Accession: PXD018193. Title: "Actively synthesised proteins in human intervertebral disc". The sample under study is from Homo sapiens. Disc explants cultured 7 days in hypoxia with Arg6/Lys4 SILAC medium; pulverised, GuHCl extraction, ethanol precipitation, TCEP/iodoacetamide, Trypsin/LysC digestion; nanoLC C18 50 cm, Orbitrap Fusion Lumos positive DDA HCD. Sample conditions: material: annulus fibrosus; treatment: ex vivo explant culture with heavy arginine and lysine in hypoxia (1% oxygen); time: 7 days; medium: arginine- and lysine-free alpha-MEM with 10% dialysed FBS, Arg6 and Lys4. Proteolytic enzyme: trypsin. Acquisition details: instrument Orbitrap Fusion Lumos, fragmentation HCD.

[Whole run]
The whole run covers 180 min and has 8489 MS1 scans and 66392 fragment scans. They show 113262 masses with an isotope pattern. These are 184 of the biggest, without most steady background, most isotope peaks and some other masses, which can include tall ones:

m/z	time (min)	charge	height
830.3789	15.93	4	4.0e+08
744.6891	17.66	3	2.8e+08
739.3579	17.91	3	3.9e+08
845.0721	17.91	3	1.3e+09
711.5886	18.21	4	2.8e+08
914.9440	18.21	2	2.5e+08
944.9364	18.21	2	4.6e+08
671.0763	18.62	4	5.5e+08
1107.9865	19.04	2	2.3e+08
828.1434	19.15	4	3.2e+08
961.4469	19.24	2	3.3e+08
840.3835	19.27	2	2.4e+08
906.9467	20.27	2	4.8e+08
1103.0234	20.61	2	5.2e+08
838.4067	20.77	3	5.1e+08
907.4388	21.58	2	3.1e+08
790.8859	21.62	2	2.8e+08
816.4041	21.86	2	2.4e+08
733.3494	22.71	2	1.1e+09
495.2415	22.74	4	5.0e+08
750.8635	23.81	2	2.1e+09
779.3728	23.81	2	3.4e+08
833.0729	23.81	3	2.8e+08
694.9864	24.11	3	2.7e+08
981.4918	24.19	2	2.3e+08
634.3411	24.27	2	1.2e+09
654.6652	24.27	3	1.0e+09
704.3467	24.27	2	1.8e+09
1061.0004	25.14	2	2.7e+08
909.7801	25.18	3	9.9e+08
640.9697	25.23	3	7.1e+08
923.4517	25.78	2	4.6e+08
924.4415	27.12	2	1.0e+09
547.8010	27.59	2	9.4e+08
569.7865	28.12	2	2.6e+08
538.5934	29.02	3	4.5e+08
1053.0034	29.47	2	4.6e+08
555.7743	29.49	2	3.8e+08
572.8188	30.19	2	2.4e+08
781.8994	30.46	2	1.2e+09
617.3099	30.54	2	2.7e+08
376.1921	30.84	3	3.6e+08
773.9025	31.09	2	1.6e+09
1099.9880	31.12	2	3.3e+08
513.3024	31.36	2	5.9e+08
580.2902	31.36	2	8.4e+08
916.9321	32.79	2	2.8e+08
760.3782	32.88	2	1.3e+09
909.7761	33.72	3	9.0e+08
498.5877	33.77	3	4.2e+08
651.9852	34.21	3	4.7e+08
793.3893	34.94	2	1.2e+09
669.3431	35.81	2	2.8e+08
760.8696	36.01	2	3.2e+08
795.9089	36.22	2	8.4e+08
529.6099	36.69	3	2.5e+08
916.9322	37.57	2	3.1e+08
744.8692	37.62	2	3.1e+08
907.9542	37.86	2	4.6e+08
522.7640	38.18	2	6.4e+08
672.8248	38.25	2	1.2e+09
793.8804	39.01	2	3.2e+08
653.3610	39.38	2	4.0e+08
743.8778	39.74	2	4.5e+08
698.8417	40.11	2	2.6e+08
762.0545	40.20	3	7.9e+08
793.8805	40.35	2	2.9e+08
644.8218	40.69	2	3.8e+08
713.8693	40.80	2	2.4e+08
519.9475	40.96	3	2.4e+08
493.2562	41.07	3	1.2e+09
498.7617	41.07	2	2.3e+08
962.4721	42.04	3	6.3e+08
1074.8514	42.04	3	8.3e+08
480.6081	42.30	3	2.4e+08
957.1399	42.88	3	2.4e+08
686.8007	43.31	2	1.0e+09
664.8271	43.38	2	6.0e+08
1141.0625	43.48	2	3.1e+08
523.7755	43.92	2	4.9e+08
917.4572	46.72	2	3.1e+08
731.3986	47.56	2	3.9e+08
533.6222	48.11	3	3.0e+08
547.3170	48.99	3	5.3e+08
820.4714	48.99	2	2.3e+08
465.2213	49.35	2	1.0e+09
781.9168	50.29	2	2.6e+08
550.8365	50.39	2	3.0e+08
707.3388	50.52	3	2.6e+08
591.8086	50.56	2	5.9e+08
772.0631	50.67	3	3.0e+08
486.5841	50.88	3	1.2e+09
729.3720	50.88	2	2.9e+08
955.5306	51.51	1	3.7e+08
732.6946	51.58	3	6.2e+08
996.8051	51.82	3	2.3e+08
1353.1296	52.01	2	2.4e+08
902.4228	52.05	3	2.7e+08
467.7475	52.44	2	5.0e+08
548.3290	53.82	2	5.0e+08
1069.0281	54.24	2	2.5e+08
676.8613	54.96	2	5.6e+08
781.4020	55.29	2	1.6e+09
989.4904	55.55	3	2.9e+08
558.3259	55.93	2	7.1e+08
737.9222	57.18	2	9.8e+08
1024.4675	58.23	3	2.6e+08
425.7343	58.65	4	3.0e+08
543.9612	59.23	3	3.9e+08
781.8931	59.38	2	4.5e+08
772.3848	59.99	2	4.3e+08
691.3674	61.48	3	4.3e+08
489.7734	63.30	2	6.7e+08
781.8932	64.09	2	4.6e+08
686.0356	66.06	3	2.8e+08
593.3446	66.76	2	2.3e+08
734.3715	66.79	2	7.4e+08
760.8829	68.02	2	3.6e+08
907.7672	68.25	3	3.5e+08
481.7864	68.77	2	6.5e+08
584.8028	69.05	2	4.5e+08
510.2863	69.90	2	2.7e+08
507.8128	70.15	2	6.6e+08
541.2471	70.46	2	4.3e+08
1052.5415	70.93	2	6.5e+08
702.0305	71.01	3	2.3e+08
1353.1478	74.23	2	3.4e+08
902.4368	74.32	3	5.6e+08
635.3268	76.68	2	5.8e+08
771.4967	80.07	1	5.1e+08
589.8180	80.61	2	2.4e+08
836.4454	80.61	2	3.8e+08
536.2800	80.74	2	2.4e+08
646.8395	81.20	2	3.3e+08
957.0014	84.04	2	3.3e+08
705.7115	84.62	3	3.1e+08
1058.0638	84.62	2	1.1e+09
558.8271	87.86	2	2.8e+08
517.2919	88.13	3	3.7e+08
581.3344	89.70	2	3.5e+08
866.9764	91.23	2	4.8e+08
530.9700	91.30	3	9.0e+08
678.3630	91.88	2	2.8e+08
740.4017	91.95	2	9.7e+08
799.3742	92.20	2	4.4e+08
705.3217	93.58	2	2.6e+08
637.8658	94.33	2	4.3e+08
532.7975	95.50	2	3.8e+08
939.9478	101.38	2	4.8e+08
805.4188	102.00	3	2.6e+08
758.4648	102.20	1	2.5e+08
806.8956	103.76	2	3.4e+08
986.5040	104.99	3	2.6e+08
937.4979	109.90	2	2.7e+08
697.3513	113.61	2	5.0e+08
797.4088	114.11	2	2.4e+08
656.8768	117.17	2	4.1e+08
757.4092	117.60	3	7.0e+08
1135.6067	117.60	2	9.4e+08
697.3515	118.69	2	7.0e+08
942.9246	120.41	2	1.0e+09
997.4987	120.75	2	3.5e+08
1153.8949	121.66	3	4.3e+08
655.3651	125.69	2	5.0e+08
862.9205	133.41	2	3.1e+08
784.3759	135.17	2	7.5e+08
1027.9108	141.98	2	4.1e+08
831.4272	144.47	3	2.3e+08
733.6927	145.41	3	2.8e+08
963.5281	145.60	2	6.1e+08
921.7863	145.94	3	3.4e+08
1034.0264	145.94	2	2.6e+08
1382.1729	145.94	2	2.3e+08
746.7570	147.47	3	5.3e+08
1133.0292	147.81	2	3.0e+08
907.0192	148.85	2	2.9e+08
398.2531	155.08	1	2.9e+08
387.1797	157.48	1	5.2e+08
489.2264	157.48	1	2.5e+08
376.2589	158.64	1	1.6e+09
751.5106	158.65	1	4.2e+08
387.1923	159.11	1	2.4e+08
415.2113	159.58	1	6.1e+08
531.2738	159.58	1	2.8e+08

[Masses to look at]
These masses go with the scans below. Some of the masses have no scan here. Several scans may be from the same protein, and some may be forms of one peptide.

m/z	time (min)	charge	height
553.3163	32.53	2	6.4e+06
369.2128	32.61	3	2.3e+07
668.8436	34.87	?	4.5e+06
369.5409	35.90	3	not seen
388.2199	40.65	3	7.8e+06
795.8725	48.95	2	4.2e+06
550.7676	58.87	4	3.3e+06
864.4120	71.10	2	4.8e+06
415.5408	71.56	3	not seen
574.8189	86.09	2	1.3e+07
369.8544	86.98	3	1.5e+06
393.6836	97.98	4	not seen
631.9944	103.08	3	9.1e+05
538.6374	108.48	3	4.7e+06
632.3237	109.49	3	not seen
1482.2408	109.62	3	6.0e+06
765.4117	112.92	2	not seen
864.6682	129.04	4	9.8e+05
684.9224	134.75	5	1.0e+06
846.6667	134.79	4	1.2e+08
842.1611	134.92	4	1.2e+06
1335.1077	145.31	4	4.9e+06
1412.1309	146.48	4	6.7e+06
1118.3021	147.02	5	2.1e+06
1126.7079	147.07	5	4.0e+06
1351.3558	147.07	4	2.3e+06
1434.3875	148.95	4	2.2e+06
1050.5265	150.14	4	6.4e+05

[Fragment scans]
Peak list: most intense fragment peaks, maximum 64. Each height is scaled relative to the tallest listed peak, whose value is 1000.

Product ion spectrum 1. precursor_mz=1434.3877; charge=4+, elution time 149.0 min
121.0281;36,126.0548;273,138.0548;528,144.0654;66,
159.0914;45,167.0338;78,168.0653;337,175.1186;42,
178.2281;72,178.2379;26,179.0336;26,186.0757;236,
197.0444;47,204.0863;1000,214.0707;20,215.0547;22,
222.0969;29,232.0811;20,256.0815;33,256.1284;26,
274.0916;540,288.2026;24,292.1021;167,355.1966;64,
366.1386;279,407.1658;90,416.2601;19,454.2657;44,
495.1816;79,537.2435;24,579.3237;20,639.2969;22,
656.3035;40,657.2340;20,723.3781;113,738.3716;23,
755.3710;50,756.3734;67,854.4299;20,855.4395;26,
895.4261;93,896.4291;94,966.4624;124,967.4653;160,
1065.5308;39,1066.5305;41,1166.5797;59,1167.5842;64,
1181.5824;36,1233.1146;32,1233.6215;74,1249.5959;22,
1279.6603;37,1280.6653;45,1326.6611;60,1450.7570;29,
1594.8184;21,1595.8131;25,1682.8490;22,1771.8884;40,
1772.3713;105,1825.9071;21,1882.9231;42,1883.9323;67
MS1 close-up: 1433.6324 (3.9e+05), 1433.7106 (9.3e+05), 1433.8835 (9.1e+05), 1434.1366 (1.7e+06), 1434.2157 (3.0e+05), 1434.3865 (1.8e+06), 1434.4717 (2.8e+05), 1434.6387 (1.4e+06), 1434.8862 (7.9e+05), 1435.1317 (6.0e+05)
Putative peptide: not identified

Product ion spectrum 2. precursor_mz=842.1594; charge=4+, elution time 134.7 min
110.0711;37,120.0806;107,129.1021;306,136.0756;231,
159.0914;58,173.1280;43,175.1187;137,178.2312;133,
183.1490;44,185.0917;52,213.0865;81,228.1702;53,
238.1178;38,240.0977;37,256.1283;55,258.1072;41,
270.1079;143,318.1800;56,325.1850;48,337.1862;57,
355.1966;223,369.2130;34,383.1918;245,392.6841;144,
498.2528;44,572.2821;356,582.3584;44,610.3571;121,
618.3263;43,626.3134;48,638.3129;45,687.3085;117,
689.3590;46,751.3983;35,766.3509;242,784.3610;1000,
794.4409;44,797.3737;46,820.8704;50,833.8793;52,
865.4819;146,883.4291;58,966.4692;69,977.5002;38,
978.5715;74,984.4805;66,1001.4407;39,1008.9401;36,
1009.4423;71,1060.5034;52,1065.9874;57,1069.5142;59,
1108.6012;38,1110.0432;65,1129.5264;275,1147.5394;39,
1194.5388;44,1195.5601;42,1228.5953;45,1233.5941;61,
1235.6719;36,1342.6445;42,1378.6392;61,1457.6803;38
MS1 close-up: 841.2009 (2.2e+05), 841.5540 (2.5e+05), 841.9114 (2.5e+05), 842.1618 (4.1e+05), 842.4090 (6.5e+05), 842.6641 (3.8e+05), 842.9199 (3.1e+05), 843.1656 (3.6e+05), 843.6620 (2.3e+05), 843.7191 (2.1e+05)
Putative peptide: KVPDGLPSALEQLYMEHN(-17.03)NVYTVPDSYFR (uncertain); else KVPDGLPSALEQLYMEHNN(-17.03)VYTVPDSYFR (outside chance)
Same sequence; the site is what is uncertain.
Peak identities (first sequence):
m/z 110.0711: imm H
m/z 120.0806: imm F
m/z 136.0756: imm Y
m/z 175.1187: y1
m/z 185.0917: int(PS)
m/z 213.0865: int(PD)
m/z 228.1702: b2
m/z 238.1178: int(PSA-H2O)
m/z 240.0977: int(EQ-H2O)
m/z 256.1283: int(PSA)
m/z 258.1072: int(EQ)
m/z 270.1079: int(PDG)
m/z 355.1966: int(GLPS)
m/z 369.2130: int(LPSA)
m/z 383.1918: int(PDGL)
m/z 392.6841: y6²⁺
m/z 498.2528: int(PSALE)
m/z 572.2821: y4
m/z 582.3584: a6
m/z 610.3571: b6
m/z 618.3263: b12²⁺
m/z 626.3134: int(PSALEQ)
m/z 687.3085: y5
m/z 766.3509: y6-H2O
m/z 784.3610: y6
m/z 794.4409: b8
m/z 865.4819: b9
m/z 883.4291: y7
m/z 966.4692: y8-H2O
m/z 978.5715: b10
m/z 984.4805: y8
m/z 1009.4423: y16²⁺
m/z 1060.5034: b19²⁺
m/z 1065.9874: y17²⁺
m/z 1110.0432: b20²⁺
m/z 1129.5264: y9-H2O
m/z 1147.5394: y9
m/z 1194.5388: y19²⁺
m/z 1228.5953: y10-H2O
m/z 1233.5941: b22-NH3²⁺
m/z 1235.6719: b12
m/z 1342.6445: y11-H2O
m/z 1378.6392: y23²⁺
m/z 1457.6803: y12

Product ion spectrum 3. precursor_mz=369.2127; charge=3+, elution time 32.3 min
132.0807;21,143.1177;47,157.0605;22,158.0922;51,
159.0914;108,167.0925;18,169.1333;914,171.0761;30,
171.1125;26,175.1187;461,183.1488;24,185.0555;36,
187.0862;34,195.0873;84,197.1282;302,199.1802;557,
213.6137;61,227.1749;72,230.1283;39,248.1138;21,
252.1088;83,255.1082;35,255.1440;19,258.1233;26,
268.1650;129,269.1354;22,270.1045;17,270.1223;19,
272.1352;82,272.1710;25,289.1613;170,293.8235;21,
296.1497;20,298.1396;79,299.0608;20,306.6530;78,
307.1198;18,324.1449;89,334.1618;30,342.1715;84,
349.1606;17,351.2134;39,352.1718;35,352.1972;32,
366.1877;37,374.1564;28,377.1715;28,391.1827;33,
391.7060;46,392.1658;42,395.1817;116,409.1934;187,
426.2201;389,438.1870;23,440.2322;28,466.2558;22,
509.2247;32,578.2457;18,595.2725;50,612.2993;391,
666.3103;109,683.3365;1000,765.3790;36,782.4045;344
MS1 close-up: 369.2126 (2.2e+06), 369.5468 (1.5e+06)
Putative peptide: ILPVAWHNR (secure)
Peak identities:
m/z 143.1177: int(VA-CO)
m/z 158.0922: y1-NH3
m/z 159.0914: imm W
m/z 169.1333: int(PV-CO)
m/z 171.1125: int(VA)
m/z 175.1187: y1
m/z 197.1282: int(PV)
m/z 199.1802: a2
m/z 213.6137: y3²⁺
m/z 227.1749: b2
m/z 230.1283: int(AW-CO)
m/z 252.1088: int(HN)
m/z 258.1233: int(AW)
m/z 268.1650: int(PVA)
m/z 272.1352: y2-NH3
m/z 289.1613: y2
m/z 293.8235: y7³⁺
m/z 296.1497: int(WH-CO)
m/z 298.1396: y4-NH3²⁺
m/z 306.6530: y4²⁺
m/z 324.1449: int(WH)
m/z 342.1715: y5²⁺
m/z 391.7060: y6²⁺
m/z 395.1817: int(AWH)
m/z 409.1934: y3-NH3
m/z 426.2201: y3
m/z 438.1870: int(WHN)
m/z 440.2322: y7²⁺
m/z 466.2558: b8²⁺
m/z 509.2247: int(AWHN)
m/z 595.2725: y4-NH3
m/z 612.2993: y4
m/z 666.3103: y5-NH3
m/z 683.3365: y5
m/z 765.3790: y6-NH3
m/z 782.4045: y6

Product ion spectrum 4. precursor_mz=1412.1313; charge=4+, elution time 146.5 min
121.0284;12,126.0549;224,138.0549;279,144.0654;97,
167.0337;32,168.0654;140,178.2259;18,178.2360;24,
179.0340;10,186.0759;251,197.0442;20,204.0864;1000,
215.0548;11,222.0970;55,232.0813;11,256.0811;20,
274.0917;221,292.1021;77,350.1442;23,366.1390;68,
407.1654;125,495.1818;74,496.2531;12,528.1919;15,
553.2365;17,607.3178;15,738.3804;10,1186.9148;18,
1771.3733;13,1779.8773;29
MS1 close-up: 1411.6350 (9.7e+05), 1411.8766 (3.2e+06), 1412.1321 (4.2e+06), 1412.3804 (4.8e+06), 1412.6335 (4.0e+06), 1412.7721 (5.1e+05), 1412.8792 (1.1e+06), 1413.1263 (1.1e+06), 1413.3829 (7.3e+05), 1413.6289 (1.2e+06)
Putative peptide: unassigned

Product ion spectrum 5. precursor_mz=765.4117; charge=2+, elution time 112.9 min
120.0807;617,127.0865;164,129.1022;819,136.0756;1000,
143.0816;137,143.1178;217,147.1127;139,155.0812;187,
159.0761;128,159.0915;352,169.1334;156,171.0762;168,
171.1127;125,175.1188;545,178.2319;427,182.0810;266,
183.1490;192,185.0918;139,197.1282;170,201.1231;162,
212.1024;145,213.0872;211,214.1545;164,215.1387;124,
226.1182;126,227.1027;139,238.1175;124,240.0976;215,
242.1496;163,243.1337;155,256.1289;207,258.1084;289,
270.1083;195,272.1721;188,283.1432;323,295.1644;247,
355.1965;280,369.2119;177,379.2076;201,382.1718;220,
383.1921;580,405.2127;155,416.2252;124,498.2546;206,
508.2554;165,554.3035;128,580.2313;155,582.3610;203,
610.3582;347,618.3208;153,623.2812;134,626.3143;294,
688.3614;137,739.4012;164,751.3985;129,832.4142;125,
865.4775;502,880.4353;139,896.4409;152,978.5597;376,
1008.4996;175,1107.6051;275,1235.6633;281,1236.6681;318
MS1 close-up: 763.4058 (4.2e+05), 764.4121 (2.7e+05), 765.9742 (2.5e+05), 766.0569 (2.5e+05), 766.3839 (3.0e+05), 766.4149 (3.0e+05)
Putative peptide: KVPDGLPSALEQLY (probable)
Peak identities:
m/z 136.0756: imm Y
m/z 182.0810: y1
m/z 238.1175: int(PSA-H2O)
m/z 256.1289: int(PSA)
m/z 270.1083: int(PDG)
m/z 295.1644: y2
m/z 355.1965: int(GLPS)
m/z 369.2119: int(LPSA)
m/z 383.1921: int(PDGL)
m/z 405.2127: y3-H2O
m/z 498.2546: int(PSALE)
m/z 554.3035: b11²⁺
m/z 582.3610: a6
m/z 610.3582: b6
m/z 626.3143: int(PSALEQ)
m/z 865.4775: b9
m/z 978.5597: b10
m/z 1107.6051: b11
m/z 1235.6633: b12
m/z 1236.6681: b12 isotope

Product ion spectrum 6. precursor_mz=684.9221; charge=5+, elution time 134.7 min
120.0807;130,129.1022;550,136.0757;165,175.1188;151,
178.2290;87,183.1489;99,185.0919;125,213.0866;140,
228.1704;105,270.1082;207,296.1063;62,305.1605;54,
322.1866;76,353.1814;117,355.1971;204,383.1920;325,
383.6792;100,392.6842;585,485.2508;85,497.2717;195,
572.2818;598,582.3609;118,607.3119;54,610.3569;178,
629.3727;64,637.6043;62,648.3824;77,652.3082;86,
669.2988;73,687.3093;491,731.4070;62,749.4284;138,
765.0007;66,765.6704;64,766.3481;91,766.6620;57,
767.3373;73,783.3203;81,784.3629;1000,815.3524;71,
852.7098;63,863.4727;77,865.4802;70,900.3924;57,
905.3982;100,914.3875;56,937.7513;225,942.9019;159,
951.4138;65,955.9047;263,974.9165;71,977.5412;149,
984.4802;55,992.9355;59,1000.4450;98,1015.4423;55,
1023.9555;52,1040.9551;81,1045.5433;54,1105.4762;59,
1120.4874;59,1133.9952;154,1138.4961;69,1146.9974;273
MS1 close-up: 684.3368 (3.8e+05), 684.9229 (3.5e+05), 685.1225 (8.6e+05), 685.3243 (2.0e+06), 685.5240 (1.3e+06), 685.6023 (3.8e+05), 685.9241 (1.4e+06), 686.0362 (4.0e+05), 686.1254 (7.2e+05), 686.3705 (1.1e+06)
Putative peptide: KVPDGLPSALEQLYMEHNNVYTVPDSYFR, carrying a calcium ion in place of two protons (+37.947 Da) at an undetermined site (uncertain)
Peak identities:
m/z 120.0807: imm F
m/z 136.0757: imm Y
m/z 175.1188: y1
m/z 185.0919: int(PS)
m/z 213.0866: int(PD)
m/z 228.1704: b2
m/z 270.1082: int(PDG)
m/z 305.1605: y2-NH3
m/z 322.1866: y2
m/z 355.1971: int(GLPS)
m/z 383.1920: int(PDGL)
m/z 383.6792: y6-H2O²⁺
m/z 392.6842: y6²⁺
m/z 485.2508: y3
m/z 497.2717: b5
m/z 572.2818: y4
m/z 582.3609: a6
m/z 610.3569: b6
m/z 669.2988: y5-H2O
m/z 687.3093: y5
m/z 766.3481: y6-H2O
m/z 767.3373: y6-NH3
m/z 784.3629: y6
m/z 852.7098: y20³⁺
m/z 865.4802: b9
m/z 905.3982: y22³⁺
m/z 937.7513: y23³⁺
m/z 984.4802: y8

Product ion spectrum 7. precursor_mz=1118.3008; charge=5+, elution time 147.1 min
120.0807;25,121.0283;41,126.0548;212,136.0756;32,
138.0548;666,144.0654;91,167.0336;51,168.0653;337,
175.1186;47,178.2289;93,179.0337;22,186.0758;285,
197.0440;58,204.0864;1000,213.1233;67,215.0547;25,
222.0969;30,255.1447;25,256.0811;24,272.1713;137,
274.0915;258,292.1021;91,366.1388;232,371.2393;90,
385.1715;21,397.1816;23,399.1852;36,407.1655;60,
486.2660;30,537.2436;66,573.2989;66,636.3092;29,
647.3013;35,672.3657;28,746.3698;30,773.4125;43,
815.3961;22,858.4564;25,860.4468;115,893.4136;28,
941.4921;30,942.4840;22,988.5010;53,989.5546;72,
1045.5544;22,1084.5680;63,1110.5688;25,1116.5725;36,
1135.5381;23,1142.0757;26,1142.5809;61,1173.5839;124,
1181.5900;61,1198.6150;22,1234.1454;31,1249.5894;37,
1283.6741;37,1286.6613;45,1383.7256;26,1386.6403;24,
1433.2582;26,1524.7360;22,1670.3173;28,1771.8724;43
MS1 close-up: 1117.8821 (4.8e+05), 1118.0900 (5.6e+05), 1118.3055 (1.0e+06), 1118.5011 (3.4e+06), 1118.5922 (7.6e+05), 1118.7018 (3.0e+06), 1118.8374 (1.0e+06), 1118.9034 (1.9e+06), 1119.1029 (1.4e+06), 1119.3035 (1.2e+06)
Putative peptide: unidentified

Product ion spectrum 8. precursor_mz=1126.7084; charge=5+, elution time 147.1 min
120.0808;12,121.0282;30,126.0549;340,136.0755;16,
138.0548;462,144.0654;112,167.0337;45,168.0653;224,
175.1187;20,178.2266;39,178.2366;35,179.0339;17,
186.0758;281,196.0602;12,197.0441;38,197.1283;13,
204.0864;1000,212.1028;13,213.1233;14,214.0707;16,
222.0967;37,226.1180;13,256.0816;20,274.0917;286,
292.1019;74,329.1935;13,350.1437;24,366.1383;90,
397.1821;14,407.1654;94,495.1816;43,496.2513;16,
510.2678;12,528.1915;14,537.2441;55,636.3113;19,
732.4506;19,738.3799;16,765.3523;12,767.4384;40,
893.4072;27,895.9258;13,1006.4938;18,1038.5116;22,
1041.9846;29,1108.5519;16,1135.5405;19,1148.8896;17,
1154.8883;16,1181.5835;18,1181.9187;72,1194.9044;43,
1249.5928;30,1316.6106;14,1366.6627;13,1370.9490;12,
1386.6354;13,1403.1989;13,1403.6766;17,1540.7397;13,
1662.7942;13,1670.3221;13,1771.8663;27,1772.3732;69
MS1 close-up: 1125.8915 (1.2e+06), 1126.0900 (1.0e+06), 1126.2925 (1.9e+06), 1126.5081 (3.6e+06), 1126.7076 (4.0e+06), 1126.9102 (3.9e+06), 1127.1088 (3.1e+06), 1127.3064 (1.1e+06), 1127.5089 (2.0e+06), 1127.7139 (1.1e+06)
Putative peptide: VPNNALEGLENLTALYLQHNEIQEVGSSMR, glycosylated (about 2288 Da of glycan, composition uncertain), taking the precursor as the M+2 isotope peak (probable)
Peak identities:
m/z 136.0755: imm Y
m/z 138.0548: HexNAc fragment
m/z 144.0654: HexNAc fragment
m/z 168.0653: HexNAc-2H2O
m/z 175.1187: y1
m/z 186.0758: HexNAc-H2O
m/z 197.1283: b2
m/z 204.0864: HexNAc
m/z 212.1028: int(PN)
m/z 274.0917: NeuAc-H2O
m/z 292.1019: NeuAc
m/z 366.1383: HexHexNAc
m/z 397.1821: int(PNNA)
m/z 496.2513: b5
m/z 510.2678: int(PNNAL)
m/z 528.1915: Hex2HexNAc
m/z 537.2441: y5
m/z 636.3113: y6
m/z 738.3799: b7
m/z 765.3523: y7
m/z 893.4072: y8
m/z 895.9258: y15²⁺
m/z 1006.4938: y9
m/z 1038.5116: y18²⁺
m/z 1135.5405: y10
m/z 1181.5835: Y1³⁺
m/z 1181.9187: Y1³⁺ isotope
m/z 1249.5928: y11
m/z 1386.6354: y12
m/z 1670.3221: Y0²⁺
m/z 1771.8663: Y1²⁺
m/z 1772.3732: Y1²⁺ isotope

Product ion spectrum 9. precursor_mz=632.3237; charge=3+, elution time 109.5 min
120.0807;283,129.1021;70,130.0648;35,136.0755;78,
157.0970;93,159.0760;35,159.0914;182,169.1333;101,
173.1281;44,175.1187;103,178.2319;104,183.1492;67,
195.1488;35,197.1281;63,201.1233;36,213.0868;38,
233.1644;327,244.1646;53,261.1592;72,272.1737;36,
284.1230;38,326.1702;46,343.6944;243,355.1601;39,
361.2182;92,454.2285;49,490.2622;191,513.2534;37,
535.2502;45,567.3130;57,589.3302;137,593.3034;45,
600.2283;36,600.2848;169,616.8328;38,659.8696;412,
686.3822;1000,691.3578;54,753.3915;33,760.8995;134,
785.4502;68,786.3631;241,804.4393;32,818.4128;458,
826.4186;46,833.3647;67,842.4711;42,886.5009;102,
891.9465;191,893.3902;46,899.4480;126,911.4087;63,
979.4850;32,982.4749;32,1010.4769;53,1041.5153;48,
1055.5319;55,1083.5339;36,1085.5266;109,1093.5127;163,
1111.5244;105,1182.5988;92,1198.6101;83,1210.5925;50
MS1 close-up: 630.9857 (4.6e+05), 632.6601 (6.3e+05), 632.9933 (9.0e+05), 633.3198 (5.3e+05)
Putative peptide: VGSPN(+0.98)AAVLWLWSSHNR (probable)
Peak identities:
m/z 129.1021: a2
m/z 157.0970: b2
m/z 159.0914: imm W
m/z 175.1187: y1
m/z 513.2534: y4
m/z 600.2848: y5
m/z 786.3631: y6
m/z 826.4186: y14²⁺
m/z 899.4480: y7
m/z 979.4850: b10-NH3
m/z 1085.5266: y8
m/z 1198.6101: y9

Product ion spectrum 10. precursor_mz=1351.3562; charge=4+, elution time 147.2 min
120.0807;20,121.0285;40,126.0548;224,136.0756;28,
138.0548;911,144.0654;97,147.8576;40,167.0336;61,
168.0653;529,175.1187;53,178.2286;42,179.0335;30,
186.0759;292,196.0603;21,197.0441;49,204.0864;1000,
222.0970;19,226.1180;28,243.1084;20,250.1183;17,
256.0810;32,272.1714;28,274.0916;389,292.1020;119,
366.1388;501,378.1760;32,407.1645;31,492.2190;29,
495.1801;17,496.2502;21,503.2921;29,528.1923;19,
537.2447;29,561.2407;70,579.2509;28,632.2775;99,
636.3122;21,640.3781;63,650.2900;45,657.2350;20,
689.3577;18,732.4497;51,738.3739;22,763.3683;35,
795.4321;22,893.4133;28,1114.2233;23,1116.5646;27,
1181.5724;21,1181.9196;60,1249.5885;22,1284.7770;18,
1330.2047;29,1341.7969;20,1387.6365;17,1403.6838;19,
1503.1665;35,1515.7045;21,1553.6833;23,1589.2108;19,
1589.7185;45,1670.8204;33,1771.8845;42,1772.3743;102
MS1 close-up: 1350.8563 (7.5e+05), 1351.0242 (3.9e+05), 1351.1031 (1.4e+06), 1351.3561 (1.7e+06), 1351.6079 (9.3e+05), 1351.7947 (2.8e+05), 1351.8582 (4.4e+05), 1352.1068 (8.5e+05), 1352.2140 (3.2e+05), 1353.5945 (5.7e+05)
Putative peptide: unassigned

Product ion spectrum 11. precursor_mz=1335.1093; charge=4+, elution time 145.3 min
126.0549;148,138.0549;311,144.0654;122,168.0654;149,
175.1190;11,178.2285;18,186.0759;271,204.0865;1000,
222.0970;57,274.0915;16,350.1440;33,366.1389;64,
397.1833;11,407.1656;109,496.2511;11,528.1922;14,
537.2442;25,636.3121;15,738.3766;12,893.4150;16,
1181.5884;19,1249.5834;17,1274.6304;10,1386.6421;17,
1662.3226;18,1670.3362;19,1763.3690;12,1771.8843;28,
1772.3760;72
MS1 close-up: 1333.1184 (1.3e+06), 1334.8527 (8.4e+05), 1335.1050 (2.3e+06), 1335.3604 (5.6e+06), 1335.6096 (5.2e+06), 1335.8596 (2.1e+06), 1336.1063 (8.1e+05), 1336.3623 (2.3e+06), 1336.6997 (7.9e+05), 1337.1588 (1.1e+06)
Putative peptide: VPNNALEGLENLTALYLQHNEIQEVGSSMR, glycosylated (about 1997 Da of glycan, composition uncertain), taking the precursor as the M+1 isotope peak (probable)
Peak identities:
m/z 138.0549: HexNAc fragment
m/z 144.0654: HexNAc fragment
m/z 168.0654: HexNAc-2H2O
m/z 175.1190: y1
m/z 186.0759: HexNAc-H2O
m/z 204.0865: HexNAc
m/z 366.1389: HexHexNAc
m/z 397.1833: int(PNNA)
m/z 496.2511: b5
m/z 528.1922: Hex2HexNAc
m/z 537.2442: y5
m/z 636.3121: y6
m/z 738.3766: b7
m/z 893.4150: y8
m/z 1181.5884: Y1³⁺
m/z 1249.5834: y11
m/z 1386.6421: y12
m/z 1670.3362: Y0²⁺
m/z 1771.8843: Y1²⁺
m/z 1772.3760: Y1²⁺ isotope

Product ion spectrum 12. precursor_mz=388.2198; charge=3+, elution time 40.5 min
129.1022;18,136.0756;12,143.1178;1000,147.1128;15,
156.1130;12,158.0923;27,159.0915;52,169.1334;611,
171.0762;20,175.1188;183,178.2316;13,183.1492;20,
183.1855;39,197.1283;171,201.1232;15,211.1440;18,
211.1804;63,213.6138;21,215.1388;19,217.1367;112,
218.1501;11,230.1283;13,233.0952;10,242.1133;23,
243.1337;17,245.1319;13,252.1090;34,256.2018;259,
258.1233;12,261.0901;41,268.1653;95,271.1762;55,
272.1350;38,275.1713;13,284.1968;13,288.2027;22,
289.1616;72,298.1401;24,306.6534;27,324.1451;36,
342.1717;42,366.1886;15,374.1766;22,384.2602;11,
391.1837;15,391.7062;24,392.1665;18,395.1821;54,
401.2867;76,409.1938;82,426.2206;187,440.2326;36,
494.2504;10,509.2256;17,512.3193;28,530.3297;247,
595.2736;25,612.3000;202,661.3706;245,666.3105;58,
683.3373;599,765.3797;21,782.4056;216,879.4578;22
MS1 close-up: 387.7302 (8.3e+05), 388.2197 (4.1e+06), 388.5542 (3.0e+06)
Against scan 3, this peptide measures about 57.02 Da heavier. Shared peaks include scan 3's y3²⁺, y4, y4²⁺, y5, y5²⁺, y6, y6²⁺ and y7²⁺. Shifted by that mass: scan 3's b2 to 284.1968.
Putative peptide: (+57.02)-ILPVAWHNR (favoured)
Peak identities:
m/z 143.1178: a1
m/z 158.0923: y1-NH3
m/z 159.0915: imm W
m/z 169.1334: int(PV-CO)
m/z 175.1188: y1
m/z 183.1492: int(LP-CO)
m/z 197.1283: int(PV)
m/z 211.1440: int(LP)
m/z 213.6138: y3²⁺
m/z 230.1283: int(AW-CO)
m/z 252.1090: int(HN)
m/z 256.2018: a2
m/z 258.1233: int(AW)
m/z 268.1653: int(PVA)
m/z 272.1350: y2-NH3
m/z 284.1968: b2
m/z 289.1616: y2
m/z 298.1401: y4-NH3²⁺
m/z 306.6534: y4²⁺
m/z 324.1451: int(WH)
m/z 342.1717: y5²⁺
m/z 391.7062: y6²⁺
m/z 395.1821: int(AWH)
m/z 409.1938: y3-NH3
m/z 426.2206: y3
m/z 440.2326: y7²⁺
m/z 494.2504: int(VAWH)
m/z 509.2256: int(AWHN)
m/z 595.2736: y4-NH3
m/z 612.3000: y4
m/z 666.3105: y5-NH3
m/z 683.3373: y5
m/z 765.3797: y6-NH3
m/z 782.4056: y6
m/z 879.4578: y7

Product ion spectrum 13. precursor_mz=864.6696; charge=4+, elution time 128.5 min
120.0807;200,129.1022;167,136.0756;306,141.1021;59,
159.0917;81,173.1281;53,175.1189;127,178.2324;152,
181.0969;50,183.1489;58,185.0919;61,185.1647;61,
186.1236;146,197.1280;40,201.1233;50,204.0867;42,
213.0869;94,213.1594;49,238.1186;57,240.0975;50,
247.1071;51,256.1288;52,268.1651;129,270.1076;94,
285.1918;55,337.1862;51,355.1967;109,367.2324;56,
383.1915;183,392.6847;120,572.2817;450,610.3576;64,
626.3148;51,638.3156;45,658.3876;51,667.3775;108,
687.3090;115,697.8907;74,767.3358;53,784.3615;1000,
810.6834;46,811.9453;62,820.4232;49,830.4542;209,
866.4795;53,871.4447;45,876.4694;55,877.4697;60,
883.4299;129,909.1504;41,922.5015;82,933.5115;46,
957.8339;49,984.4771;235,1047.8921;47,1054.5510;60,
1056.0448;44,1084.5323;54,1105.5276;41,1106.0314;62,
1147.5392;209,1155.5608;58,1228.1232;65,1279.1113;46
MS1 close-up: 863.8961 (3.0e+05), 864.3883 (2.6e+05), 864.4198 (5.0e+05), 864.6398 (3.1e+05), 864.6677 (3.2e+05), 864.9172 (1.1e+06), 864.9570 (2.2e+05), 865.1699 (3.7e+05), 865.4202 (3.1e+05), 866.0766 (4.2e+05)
Putative peptide: (+57.02)-KVPDGLPSALEQLYM(+15.99)EHNNVYTVPDSYFR (outside chance)
Peak identities:
m/z 120.0807: imm F
m/z 136.0756: imm Y
m/z 173.1281: int(TV-CO)
m/z 175.1189: y1
m/z 185.0919: int(PS)
m/z 186.1236: b1
m/z 197.1280: int(VP)
m/z 201.1233: int(TV)
m/z 213.0869: int(PD)
m/z 238.1186: int(PSA-H2O)
m/z 256.1288: int(PSA)
m/z 268.1651: b2-NH3
m/z 270.1076: int(PDG)
m/z 285.1918: b2
m/z 355.1967: int(GLPS)
m/z 383.1915: int(PDGL)
m/z 392.6847: y6²⁺
m/z 572.2817: y4
m/z 626.3148: int(PSALEQ)
m/z 667.3775: b6
m/z 687.3090: y5
m/z 767.3358: y6-NH3
m/z 784.3615: y6
m/z 883.4299: y7
m/z 922.5015: b9
m/z 984.4771: y8
m/z 1105.5276: b19²⁺
m/z 1106.0314: b19²⁺ isotope
m/z 1147.5392: y9

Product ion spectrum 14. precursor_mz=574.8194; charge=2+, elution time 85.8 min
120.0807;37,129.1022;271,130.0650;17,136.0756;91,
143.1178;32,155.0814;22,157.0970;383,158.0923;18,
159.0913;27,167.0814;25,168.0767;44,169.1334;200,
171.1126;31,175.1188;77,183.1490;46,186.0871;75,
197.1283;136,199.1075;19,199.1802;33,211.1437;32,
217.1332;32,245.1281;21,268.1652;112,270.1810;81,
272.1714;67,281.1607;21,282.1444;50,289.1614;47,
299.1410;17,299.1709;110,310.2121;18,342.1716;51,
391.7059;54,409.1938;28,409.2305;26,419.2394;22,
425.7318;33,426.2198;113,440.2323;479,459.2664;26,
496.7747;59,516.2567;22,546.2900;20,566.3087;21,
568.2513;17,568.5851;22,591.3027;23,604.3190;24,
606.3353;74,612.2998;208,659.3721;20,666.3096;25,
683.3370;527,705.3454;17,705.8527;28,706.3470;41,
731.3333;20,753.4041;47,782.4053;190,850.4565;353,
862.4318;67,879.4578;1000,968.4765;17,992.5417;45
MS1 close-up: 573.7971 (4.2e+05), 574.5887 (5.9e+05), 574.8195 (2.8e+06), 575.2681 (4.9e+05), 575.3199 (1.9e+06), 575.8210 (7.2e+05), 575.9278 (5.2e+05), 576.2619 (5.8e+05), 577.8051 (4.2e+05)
Against scan 3, the neutral mass is about 43.01 Da heavier. Shared peaks include scan 3's y2, y3, y4, y5, y5²⁺, y6, y6²⁺ and y7²⁺. Moved by the same mass: scan 3's b2 to 270.1810.
Putative peptide: (+43.01)-ILPVAWHNR (probable)
Peak identities:
m/z 129.1022: a1
m/z 143.1178: int(VA-CO)
m/z 157.0970: b1
m/z 158.0923: y1-NH3
m/z 159.0913: imm W
m/z 169.1334: int(PV-CO)
m/z 171.1126: int(VA)
m/z 175.1188: y1
m/z 183.1490: int(LP-CO)
m/z 197.1283: int(PV)
m/z 211.1437: int(LP)
m/z 268.1652: int(PVA)
m/z 270.1810: b2
m/z 289.1614: y2
m/z 310.2121: int(LPV)
m/z 342.1716: y5²⁺
m/z 391.7059: y6²⁺
m/z 409.1938: y3-NH3
m/z 426.2198: y3
m/z 440.2323: y7²⁺
m/z 496.7747: y8²⁺
m/z 566.3087: p-NH3²⁺
m/z 591.3027: int(PVAWH)
m/z 612.2998: y4
m/z 666.3096: y5-NH3
m/z 683.3370: y5
m/z 705.3454: int(PVAWHN)
m/z 782.4053: y6
m/z 862.4318: y7-NH3
m/z 879.4578: y7
m/z 992.5417: y8

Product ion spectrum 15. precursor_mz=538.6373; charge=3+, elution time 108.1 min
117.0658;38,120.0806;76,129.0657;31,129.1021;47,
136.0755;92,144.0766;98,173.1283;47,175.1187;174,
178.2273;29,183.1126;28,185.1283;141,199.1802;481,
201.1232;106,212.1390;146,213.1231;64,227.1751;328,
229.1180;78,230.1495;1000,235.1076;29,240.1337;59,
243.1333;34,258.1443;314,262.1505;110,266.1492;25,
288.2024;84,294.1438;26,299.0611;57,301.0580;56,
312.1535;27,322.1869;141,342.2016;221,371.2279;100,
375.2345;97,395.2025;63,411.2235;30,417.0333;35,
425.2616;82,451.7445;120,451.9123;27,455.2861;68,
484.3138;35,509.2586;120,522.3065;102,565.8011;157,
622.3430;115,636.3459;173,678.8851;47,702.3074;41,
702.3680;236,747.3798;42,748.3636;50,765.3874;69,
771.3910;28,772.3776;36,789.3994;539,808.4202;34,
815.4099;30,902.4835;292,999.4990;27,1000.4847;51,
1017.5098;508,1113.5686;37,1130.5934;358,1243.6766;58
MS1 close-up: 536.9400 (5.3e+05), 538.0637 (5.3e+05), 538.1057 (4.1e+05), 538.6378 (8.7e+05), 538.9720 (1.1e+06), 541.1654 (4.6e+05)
Putative peptide: (+57.02)-SLILLDLSYNHLR (favoured)
Peak identities:
m/z 117.0658: a1
m/z 136.0755: imm Y
m/z 173.1283: int(LS-CO)
m/z 175.1187: y1
m/z 183.1126: int(LS-H2O)
m/z 199.1802: int(LI-CO)
m/z 201.1232: int(LS)
m/z 227.1751: int(LI)
m/z 229.1180: int(LD)
m/z 230.1495: a2
m/z 240.1337: b2-H2O
m/z 258.1443: b2
m/z 288.2024: y2
m/z 342.2016: int(LLD)
m/z 371.2279: b3
m/z 395.2025: y6²⁺
m/z 425.2616: y3
m/z 451.7445: y7²⁺
m/z 455.2861: int(ILLD)
m/z 484.3138: b4
m/z 509.2586: y8²⁺
m/z 565.8011: y9²⁺
m/z 622.3430: y10²⁺
m/z 678.8851: y11²⁺
m/z 702.3680: y5
m/z 771.3910: y6-H2O
m/z 772.3776: y6-NH3
m/z 789.3994: y6
m/z 902.4835: y7
m/z 999.4990: y8-H2O
m/z 1000.4847: y8-NH3
m/z 1017.5098: y8
m/z 1113.5686: y9-NH3
m/z 1130.5934: y9
m/z 1243.6766: y10

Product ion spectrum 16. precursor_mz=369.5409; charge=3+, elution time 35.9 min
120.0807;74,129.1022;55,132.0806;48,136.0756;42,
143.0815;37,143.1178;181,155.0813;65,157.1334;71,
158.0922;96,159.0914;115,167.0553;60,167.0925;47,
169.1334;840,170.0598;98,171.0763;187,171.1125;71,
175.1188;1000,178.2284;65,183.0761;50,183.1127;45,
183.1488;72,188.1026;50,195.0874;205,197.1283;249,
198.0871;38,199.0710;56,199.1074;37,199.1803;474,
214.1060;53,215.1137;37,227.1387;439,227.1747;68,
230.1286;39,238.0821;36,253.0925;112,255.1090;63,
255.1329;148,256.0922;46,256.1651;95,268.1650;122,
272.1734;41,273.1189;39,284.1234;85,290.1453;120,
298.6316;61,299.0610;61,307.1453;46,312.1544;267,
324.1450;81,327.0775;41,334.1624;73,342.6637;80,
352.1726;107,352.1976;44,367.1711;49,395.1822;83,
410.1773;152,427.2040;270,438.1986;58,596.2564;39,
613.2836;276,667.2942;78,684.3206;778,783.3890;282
Compared with scan 3, the neutral mass is about 0.98 Da heavier. Recurring here: scan 3's b2 and y1. Moved by the same mass, divided by the ion's charge: scan 3's y2 to 290.1453, y3 to 427.2040, y3²⁺ to 214.1060, y4 to 613.2836, y4²⁺ to 307.1453.
Putative peptide: ILPVAWHN(+0.98)R (secure)
Peak identities:
m/z 143.1178: int(VA-CO)
m/z 158.0922: y1-NH3
m/z 159.0914: imm W
m/z 169.1334: int(PV-CO)
m/z 171.1125: int(VA)
m/z 175.1188: y1
m/z 197.1283: int(PV)
m/z 199.1803: a2
m/z 214.1060: y3²⁺
m/z 227.1747: b2
m/z 253.0925: int(HN(+0.98))
m/z 268.1650: int(PVA)
m/z 273.1189: y2-NH3
m/z 290.1453: y2
m/z 298.6316: y4-NH3²⁺
m/z 307.1453: y4²⁺
m/z 324.1450: int(WH)
m/z 342.6637: y5²⁺
m/z 395.1822: int(AWH)
m/z 410.1773: y3-NH3
m/z 427.2040: y3
m/z 596.2564: y4-NH3
m/z 613.2836: y4
m/z 667.2942: y5-NH3
m/z 684.3206: y5
m/z 783.3890: y6

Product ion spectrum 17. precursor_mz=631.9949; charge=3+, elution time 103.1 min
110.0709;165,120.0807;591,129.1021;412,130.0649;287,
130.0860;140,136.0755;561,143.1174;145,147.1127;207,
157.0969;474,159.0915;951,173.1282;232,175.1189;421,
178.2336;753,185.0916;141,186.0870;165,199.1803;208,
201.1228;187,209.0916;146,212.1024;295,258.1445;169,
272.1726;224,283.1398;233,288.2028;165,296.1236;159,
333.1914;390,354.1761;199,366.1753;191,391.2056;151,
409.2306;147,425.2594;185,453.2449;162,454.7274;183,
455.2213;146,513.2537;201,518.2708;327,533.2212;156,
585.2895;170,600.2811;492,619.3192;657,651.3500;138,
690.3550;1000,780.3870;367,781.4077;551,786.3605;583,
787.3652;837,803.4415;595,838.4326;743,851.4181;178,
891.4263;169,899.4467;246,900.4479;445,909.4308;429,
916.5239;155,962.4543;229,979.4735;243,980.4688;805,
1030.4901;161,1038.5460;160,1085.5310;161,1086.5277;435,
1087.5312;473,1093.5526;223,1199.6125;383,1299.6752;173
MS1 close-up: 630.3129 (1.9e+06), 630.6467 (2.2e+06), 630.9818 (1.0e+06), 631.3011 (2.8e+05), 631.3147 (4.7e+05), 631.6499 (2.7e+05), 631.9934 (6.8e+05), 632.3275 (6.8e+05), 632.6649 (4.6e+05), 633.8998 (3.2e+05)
Compared with scan 9, this peptide measures about 0.99 Da lighter. Shared peaks include scan 9's b2, y1, y4, y5, y6, y7 and y8.
Putative peptide: VGSPNAAVLWLWSSHNR (secure)
Peak identities:
m/z 110.0709: imm H
m/z 129.1021: a2
m/z 157.0969: b2
m/z 159.0915: imm W
m/z 175.1189: y1
m/z 283.1398: int(PNA)
m/z 354.1761: int(PNAA)
m/z 453.2449: int(PNAAV)
m/z 455.2213: b5
m/z 513.2537: y4
m/z 600.2811: y5
m/z 786.3605: y6
m/z 851.4181: b16-H2O²⁺
m/z 899.4467: y7
m/z 1085.5310: y8

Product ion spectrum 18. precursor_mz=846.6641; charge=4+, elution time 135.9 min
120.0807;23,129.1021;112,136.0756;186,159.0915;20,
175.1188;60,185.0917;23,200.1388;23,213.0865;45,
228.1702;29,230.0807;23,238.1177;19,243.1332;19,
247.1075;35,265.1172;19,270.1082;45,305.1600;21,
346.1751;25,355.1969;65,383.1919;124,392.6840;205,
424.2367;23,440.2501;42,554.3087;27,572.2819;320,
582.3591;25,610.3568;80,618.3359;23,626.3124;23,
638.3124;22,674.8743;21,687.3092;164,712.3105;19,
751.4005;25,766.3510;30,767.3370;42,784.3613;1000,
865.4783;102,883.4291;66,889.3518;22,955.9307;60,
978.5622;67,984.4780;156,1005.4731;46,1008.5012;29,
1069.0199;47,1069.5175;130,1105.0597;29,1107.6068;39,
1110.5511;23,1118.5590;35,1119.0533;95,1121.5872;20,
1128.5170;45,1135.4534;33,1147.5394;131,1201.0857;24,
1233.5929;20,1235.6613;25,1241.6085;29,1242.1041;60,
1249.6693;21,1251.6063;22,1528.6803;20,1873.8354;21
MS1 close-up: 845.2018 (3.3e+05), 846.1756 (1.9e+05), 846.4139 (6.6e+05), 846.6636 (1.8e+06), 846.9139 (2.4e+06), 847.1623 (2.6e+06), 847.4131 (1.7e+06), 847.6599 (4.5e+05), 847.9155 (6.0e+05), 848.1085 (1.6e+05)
Putative peptide: KVPDGLPSALEQLYMEHNNVYTVPDSYFR picked at isotope +1 (probable)
Peak identities:
m/z 120.0807: imm F
m/z 136.0756: imm Y
m/z 175.1188: y1
m/z 185.0917: int(PS)
m/z 213.0865: int(PD)
m/z 228.1702: b2
m/z 243.1332: int(LE)
m/z 247.1075: int(YT-H2O)
m/z 265.1172: int(YT)
m/z 270.1082: int(PDG)
m/z 305.1600: y2-NH3
m/z 355.1969: int(GLPS)
m/z 383.1919: int(PDGL)
m/z 392.6840: y6²⁺
m/z 424.2367: b9-H2O²⁺
m/z 440.2501: b4
m/z 554.3087: b11²⁺
m/z 572.2819: y4
m/z 582.3591: a6
m/z 610.3568: b6
m/z 618.3359: b12²⁺
m/z 626.3124: int(PSALEQ)
m/z 674.8743: b13²⁺
m/z 687.3092: y5
m/z 766.3510: y6-H2O
m/z 767.3370: y6-NH3
m/z 784.3613: y6
m/z 865.4783: b9
m/z 883.4291: y7
m/z 978.5622: b10
m/z 984.4780: y8
m/z 1069.0199: b19²⁺
m/z 1069.5175: b19²⁺ isotope
m/z 1107.6068: b11
m/z 1118.5590: b20²⁺
m/z 1119.0533: b20²⁺ isotope
m/z 1147.5394: y9
m/z 1235.6613: b12
m/z 1241.6085: b22-H2O²⁺
m/z 1242.1041: b22-NH3²⁺

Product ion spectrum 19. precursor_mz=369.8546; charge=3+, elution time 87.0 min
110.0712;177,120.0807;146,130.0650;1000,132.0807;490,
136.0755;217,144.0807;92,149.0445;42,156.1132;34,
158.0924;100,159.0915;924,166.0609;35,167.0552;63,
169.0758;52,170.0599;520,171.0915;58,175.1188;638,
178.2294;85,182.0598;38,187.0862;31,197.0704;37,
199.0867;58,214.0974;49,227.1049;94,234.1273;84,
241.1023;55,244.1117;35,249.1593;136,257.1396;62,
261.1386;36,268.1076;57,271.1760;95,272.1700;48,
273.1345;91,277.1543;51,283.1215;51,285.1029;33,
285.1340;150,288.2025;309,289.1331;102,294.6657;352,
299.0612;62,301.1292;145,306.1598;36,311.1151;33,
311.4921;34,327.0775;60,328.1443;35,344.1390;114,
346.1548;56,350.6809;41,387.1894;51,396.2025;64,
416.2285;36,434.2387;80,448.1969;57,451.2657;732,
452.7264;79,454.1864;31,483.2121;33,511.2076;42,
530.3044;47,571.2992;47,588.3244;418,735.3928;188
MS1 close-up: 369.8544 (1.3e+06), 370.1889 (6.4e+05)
Putative peptide: WWFHYLR (secure)
Peak identities:
m/z 110.0712: imm H
m/z 120.0807: imm F
m/z 136.0755: imm Y
m/z 158.0924: y1-NH3
m/z 159.0915: imm W
m/z 175.1188: y1
m/z 249.1593: int(YL-CO)
m/z 257.1396: int(FH-CO)
m/z 271.1760: y2-NH3
m/z 273.1345: int(HY-CO)
m/z 277.1543: int(YL)
m/z 285.1340: int(FH)
m/z 288.2025: y2
m/z 294.6657: y4²⁺
m/z 301.1292: int(HY)
m/z 434.2387: y3-NH3
m/z 448.1969: int(FHY)
m/z 451.2657: y3
m/z 452.7264: y6-NH3²⁺
m/z 571.2992: y4-NH3
m/z 588.3244: y4
m/z 735.3928: y5

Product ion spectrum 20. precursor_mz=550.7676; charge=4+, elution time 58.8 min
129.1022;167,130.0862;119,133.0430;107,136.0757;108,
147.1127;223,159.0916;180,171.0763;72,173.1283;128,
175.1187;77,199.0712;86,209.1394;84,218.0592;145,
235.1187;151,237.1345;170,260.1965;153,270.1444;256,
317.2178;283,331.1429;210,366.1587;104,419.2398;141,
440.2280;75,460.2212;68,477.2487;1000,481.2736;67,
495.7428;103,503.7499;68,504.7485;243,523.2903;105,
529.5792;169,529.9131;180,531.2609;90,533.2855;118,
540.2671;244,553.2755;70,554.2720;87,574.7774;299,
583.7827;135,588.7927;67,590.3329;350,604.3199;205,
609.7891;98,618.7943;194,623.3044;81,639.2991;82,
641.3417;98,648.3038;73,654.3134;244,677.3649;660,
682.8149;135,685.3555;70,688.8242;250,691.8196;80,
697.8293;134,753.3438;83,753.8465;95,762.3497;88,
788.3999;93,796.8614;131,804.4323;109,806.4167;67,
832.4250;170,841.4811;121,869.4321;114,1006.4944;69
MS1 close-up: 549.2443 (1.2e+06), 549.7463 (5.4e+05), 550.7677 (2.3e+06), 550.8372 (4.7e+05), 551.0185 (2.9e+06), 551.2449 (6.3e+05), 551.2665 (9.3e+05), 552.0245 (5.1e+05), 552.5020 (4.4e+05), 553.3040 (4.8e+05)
Putative peptide: MPHVQYIHTEASESLC(+57.02)GLK (secure)
Peak identities:
m/z 129.1022: y1-H2O
m/z 130.0862: y1-NH3
m/z 133.0430: imm C(cam)
m/z 136.0757: imm Y
m/z 147.1127: y1
m/z 209.1394: int(HV-CO)
m/z 218.0592: int(C(+57.02)G)
m/z 235.1187: int(PH)
m/z 237.1345: int(HV)
m/z 260.1965: y2
m/z 317.2178: y3
m/z 331.1429: int(LC(+57.02)G)
m/z 366.1587: b3
m/z 460.2212: y4-NH3
m/z 477.2487: y4
m/z 503.7499: b8²⁺
m/z 554.2720: b9²⁺
m/z 590.3329: y5
m/z 609.7891: b10-H2O²⁺
m/z 618.7943: b10²⁺
m/z 654.3134: b11²⁺
m/z 677.3649: y6
m/z 688.8242: b12-H2O²⁺
m/z 697.8293: b12²⁺
m/z 753.3438: b13-H2O²⁺
m/z 753.8465: b13-H2O²⁺ isotope
m/z 762.3497: b13²⁺
m/z 788.3999: y7-H2O
m/z 796.8614: b14-H2O²⁺
m/z 869.4321: b7
m/z 1006.4944: b8

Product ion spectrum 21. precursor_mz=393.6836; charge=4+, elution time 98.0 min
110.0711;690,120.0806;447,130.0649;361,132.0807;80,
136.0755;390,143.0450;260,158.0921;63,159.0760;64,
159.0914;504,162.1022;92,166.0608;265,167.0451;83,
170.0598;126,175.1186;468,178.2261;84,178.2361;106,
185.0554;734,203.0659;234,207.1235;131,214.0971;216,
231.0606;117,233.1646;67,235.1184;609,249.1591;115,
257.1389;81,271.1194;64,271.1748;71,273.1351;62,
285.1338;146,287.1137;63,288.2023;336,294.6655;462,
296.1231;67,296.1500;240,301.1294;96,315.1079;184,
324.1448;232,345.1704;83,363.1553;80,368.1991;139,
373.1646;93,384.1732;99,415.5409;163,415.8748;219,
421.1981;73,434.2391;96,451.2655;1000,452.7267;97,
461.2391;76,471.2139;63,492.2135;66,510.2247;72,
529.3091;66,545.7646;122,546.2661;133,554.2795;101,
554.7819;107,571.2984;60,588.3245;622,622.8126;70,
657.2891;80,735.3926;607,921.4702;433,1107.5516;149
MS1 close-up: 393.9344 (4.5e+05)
Compared with scan 19, this peptide measures about 464.16 Da heavier. The peaks in common include that scan's y1, y2, y3, y4, y4²⁺ and y5.
Putative peptide: DDPHWWFHYLR (secure)
Peak identities:
m/z 110.0711: imm H
m/z 120.0806: imm F
m/z 136.0755: imm Y
m/z 158.0921: y1-NH3
m/z 159.0914: imm W
m/z 175.1186: y1
m/z 203.0659: a2
m/z 207.1235: int(PH-CO)
m/z 231.0606: b2
m/z 235.1184: int(PH)
m/z 257.1389: int(FH-CO)
m/z 271.1748: y2-NH3
m/z 273.1351: int(HY-CO)
m/z 285.1338: int(FH)
m/z 288.2023: y2
m/z 294.6655: y4²⁺
m/z 296.1500: int(HW-CO)
m/z 301.1294: int(HY)
m/z 324.1448: int(HW)
m/z 345.1704: int(WW-CO)
m/z 368.1991: y5²⁺
m/z 373.1646: int(WW)
m/z 415.5409: y8³⁺
m/z 415.8748: y8³⁺ isotope
m/z 421.1981: int(PHW)
m/z 434.2391: y3-NH3
m/z 451.2655: y3
m/z 452.7267: y6-NH3²⁺
m/z 461.2391: y6²⁺
m/z 471.2139: int(WFH)
m/z 510.2247: int(HWW)
m/z 545.7646: y7-NH3²⁺
m/z 546.2661: y7-NH3²⁺ isotope
m/z 554.2795: y7²⁺
m/z 554.7819: y7²⁺ isotope
m/z 571.2984: y4-NH3
m/z 588.3245: y4
m/z 622.8126: y8²⁺
m/z 657.2891: int(HWWF)
m/z 735.3926: y5
m/z 921.4702: y6
m/z 1107.5516: y7

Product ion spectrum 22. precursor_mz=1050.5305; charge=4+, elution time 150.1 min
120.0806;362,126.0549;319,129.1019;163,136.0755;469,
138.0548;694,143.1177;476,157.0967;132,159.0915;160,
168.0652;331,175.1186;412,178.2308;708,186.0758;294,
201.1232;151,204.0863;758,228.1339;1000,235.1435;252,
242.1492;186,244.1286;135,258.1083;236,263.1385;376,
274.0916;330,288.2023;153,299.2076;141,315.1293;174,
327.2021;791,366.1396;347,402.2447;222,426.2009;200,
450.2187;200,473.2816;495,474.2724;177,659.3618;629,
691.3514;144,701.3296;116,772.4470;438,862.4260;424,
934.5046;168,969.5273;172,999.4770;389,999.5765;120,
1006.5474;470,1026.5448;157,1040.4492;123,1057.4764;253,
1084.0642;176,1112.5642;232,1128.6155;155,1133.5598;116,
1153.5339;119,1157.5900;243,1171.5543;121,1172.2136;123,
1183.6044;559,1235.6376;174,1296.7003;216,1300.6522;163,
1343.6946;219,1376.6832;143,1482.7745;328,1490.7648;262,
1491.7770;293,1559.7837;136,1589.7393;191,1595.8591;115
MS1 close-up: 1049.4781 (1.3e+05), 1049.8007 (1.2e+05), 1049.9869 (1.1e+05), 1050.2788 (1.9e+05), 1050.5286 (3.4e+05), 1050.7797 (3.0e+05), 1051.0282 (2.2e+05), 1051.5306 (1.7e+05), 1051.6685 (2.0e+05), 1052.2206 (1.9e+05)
Putative peptide: YVYFQNNQITSIQEGVFDNATGLLWIALHGNQITSDK picked at isotope +1 (secure)
Peak identities:
m/z 120.0806: imm F
m/z 129.1019: y1-H2O
m/z 136.0755: imm Y
m/z 159.0915: imm W
m/z 235.1435: a2
m/z 244.1286: y2-H2O
m/z 263.1385: b2
m/z 315.1293: int(QEG)
m/z 426.2009: b3
m/z 450.2187: y4
m/z 691.3514: y6
m/z 701.3296: b5
m/z 862.4260: y8
m/z 969.5273: y18²⁺
m/z 999.4770: y9
m/z 1026.5448: y19²⁺
m/z 1040.4492: b8-NH3
m/z 1057.4764: b8
m/z 1084.0642: y20²⁺
m/z 1112.5642: y10
m/z 1153.5339: b9-NH3
m/z 1157.5900: y21²⁺
m/z 1183.6044: y11
m/z 1235.6376: y23²⁺
m/z 1296.7003: y12
m/z 1482.7745: y13
m/z 1595.8591: y14

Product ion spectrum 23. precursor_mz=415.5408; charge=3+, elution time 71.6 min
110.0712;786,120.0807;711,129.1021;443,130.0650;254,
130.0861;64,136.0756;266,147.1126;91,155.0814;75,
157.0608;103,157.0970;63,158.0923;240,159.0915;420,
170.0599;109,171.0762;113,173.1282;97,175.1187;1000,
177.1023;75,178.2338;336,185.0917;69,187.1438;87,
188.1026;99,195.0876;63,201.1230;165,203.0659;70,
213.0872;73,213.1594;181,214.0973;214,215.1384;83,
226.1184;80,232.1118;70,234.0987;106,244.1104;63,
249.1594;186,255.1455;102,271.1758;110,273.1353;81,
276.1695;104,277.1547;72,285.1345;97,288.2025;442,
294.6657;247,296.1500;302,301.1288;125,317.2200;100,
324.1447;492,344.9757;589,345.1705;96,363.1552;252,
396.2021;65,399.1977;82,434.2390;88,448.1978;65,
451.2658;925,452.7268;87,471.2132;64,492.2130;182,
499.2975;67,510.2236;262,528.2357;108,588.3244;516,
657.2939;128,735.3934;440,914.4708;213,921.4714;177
Against scan 19, the neutral mass is about 137.06 Da heavier. Recurring here: scan 19's y1, y2, y3, y4, y4²⁺ and y5.
Putative peptide: HWWFHYLR (secure)
Peak identities:
m/z 110.0712: imm H
m/z 120.0807: imm F
m/z 136.0756: imm Y
m/z 158.0923: y1-NH3
m/z 159.0915: imm W
m/z 175.1187: y1
m/z 249.1594: int(YL-CO)
m/z 271.1758: y2-NH3
m/z 273.1353: int(HY-CO)
m/z 277.1547: int(YL)
m/z 285.1345: int(FH)
m/z 288.2025: y2
m/z 294.6657: y4²⁺
m/z 296.1500: a2
m/z 301.1288: int(HY)
m/z 324.1447: b2
m/z 434.2390: y3-NH3
m/z 448.1978: int(FHY)
m/z 451.2658: y3
m/z 452.7268: y6-NH3²⁺
m/z 471.2132: int(WFH)
m/z 492.2130: b3-H2O
m/z 510.2236: b3
m/z 588.3244: y4
m/z 657.2939: b4
m/z 735.3934: y5
m/z 921.4714: y6

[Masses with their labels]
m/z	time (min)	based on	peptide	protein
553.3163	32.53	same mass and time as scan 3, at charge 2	ILPVAWHNR	MFGE8
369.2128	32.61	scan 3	ILPVAWHNR	MFGE8
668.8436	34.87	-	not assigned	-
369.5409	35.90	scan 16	ILPVAWHN(+0.98)R	MFGE8
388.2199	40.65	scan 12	(+57.02)-ILPVAWHNR (uncertain)	MFGE8, if the peptide is right
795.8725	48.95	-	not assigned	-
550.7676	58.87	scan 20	MPHVQYIHTEASESLC(+57.02)GLK	TIMP3
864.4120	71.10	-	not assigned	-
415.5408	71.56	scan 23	HWWFHYLR	FMOD
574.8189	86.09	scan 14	(+43.01)-ILPVAWHNR	MFGE8
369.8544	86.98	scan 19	WWFHYLR	FMOD
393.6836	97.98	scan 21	DDPHWWFHYLR	FMOD
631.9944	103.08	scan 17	VGSPNAAVLWLWSSHNR	QSOX1
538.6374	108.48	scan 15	(+57.02)-SLILLDLSYNHLR (uncertain)	FMOD, if the peptide is right
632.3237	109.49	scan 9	VGSPN(+0.98)AAVLWLWSSHNR	QSOX1
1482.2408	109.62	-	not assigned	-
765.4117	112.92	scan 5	KVPDGLPSALEQLY	FMOD
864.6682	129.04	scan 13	(+57.02)-KVPDGLPSALEQLYM(+15.99)EHNNVYTVPDSYFR (only a guess)	FMOD, if the peptide is right
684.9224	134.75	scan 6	KVPDGLPSALEQLYMEHNNVYTVPDSYFR + a calcium ion in place of two protons (+37.947 Da) (site open) (only a guess)	FMOD, if the peptide is right
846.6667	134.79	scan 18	KVPDGLPSALEQLYMEHNNVYTVPDSYFR picked at isotope +1	FMOD
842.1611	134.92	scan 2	KVPDGLPSALEQLYMEHN(-17.03)NVYTVPDSYFR (only a guess)	FMOD, if the peptide is right
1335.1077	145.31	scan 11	VPNNALEGLENLTALYLQHNEIQEVGSSMR with an N-glycan of about 1997 Da, composition not settled, taking the precursor as the M+1 isotope peak	FMOD
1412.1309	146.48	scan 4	not assigned	-
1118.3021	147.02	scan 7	not assigned	-
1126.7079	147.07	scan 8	VPNNALEGLENLTALYLQHNEIQEVGSSMR carrying about 2288 Da of N-glycan of unsettled composition, taking the precursor as the M+2 isotope peak	FMOD
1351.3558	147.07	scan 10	not assigned	-
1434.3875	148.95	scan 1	not assigned	-
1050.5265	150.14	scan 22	YVYFQNNQITSIQEGVFDNATGLLWIALHGNQITSDK picked at isotope +1	FMOD

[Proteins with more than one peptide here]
- Scans 5, 8, 11, 18, 19, 21, 22 and 23: 7 peptides of Fibromodulin (FMOD, Q06828). These scans cover residues 22-32, 109-145, 191-220 and 237-265 of its 376 residues. Scans 2, 6, 13 and 15 may belong here too.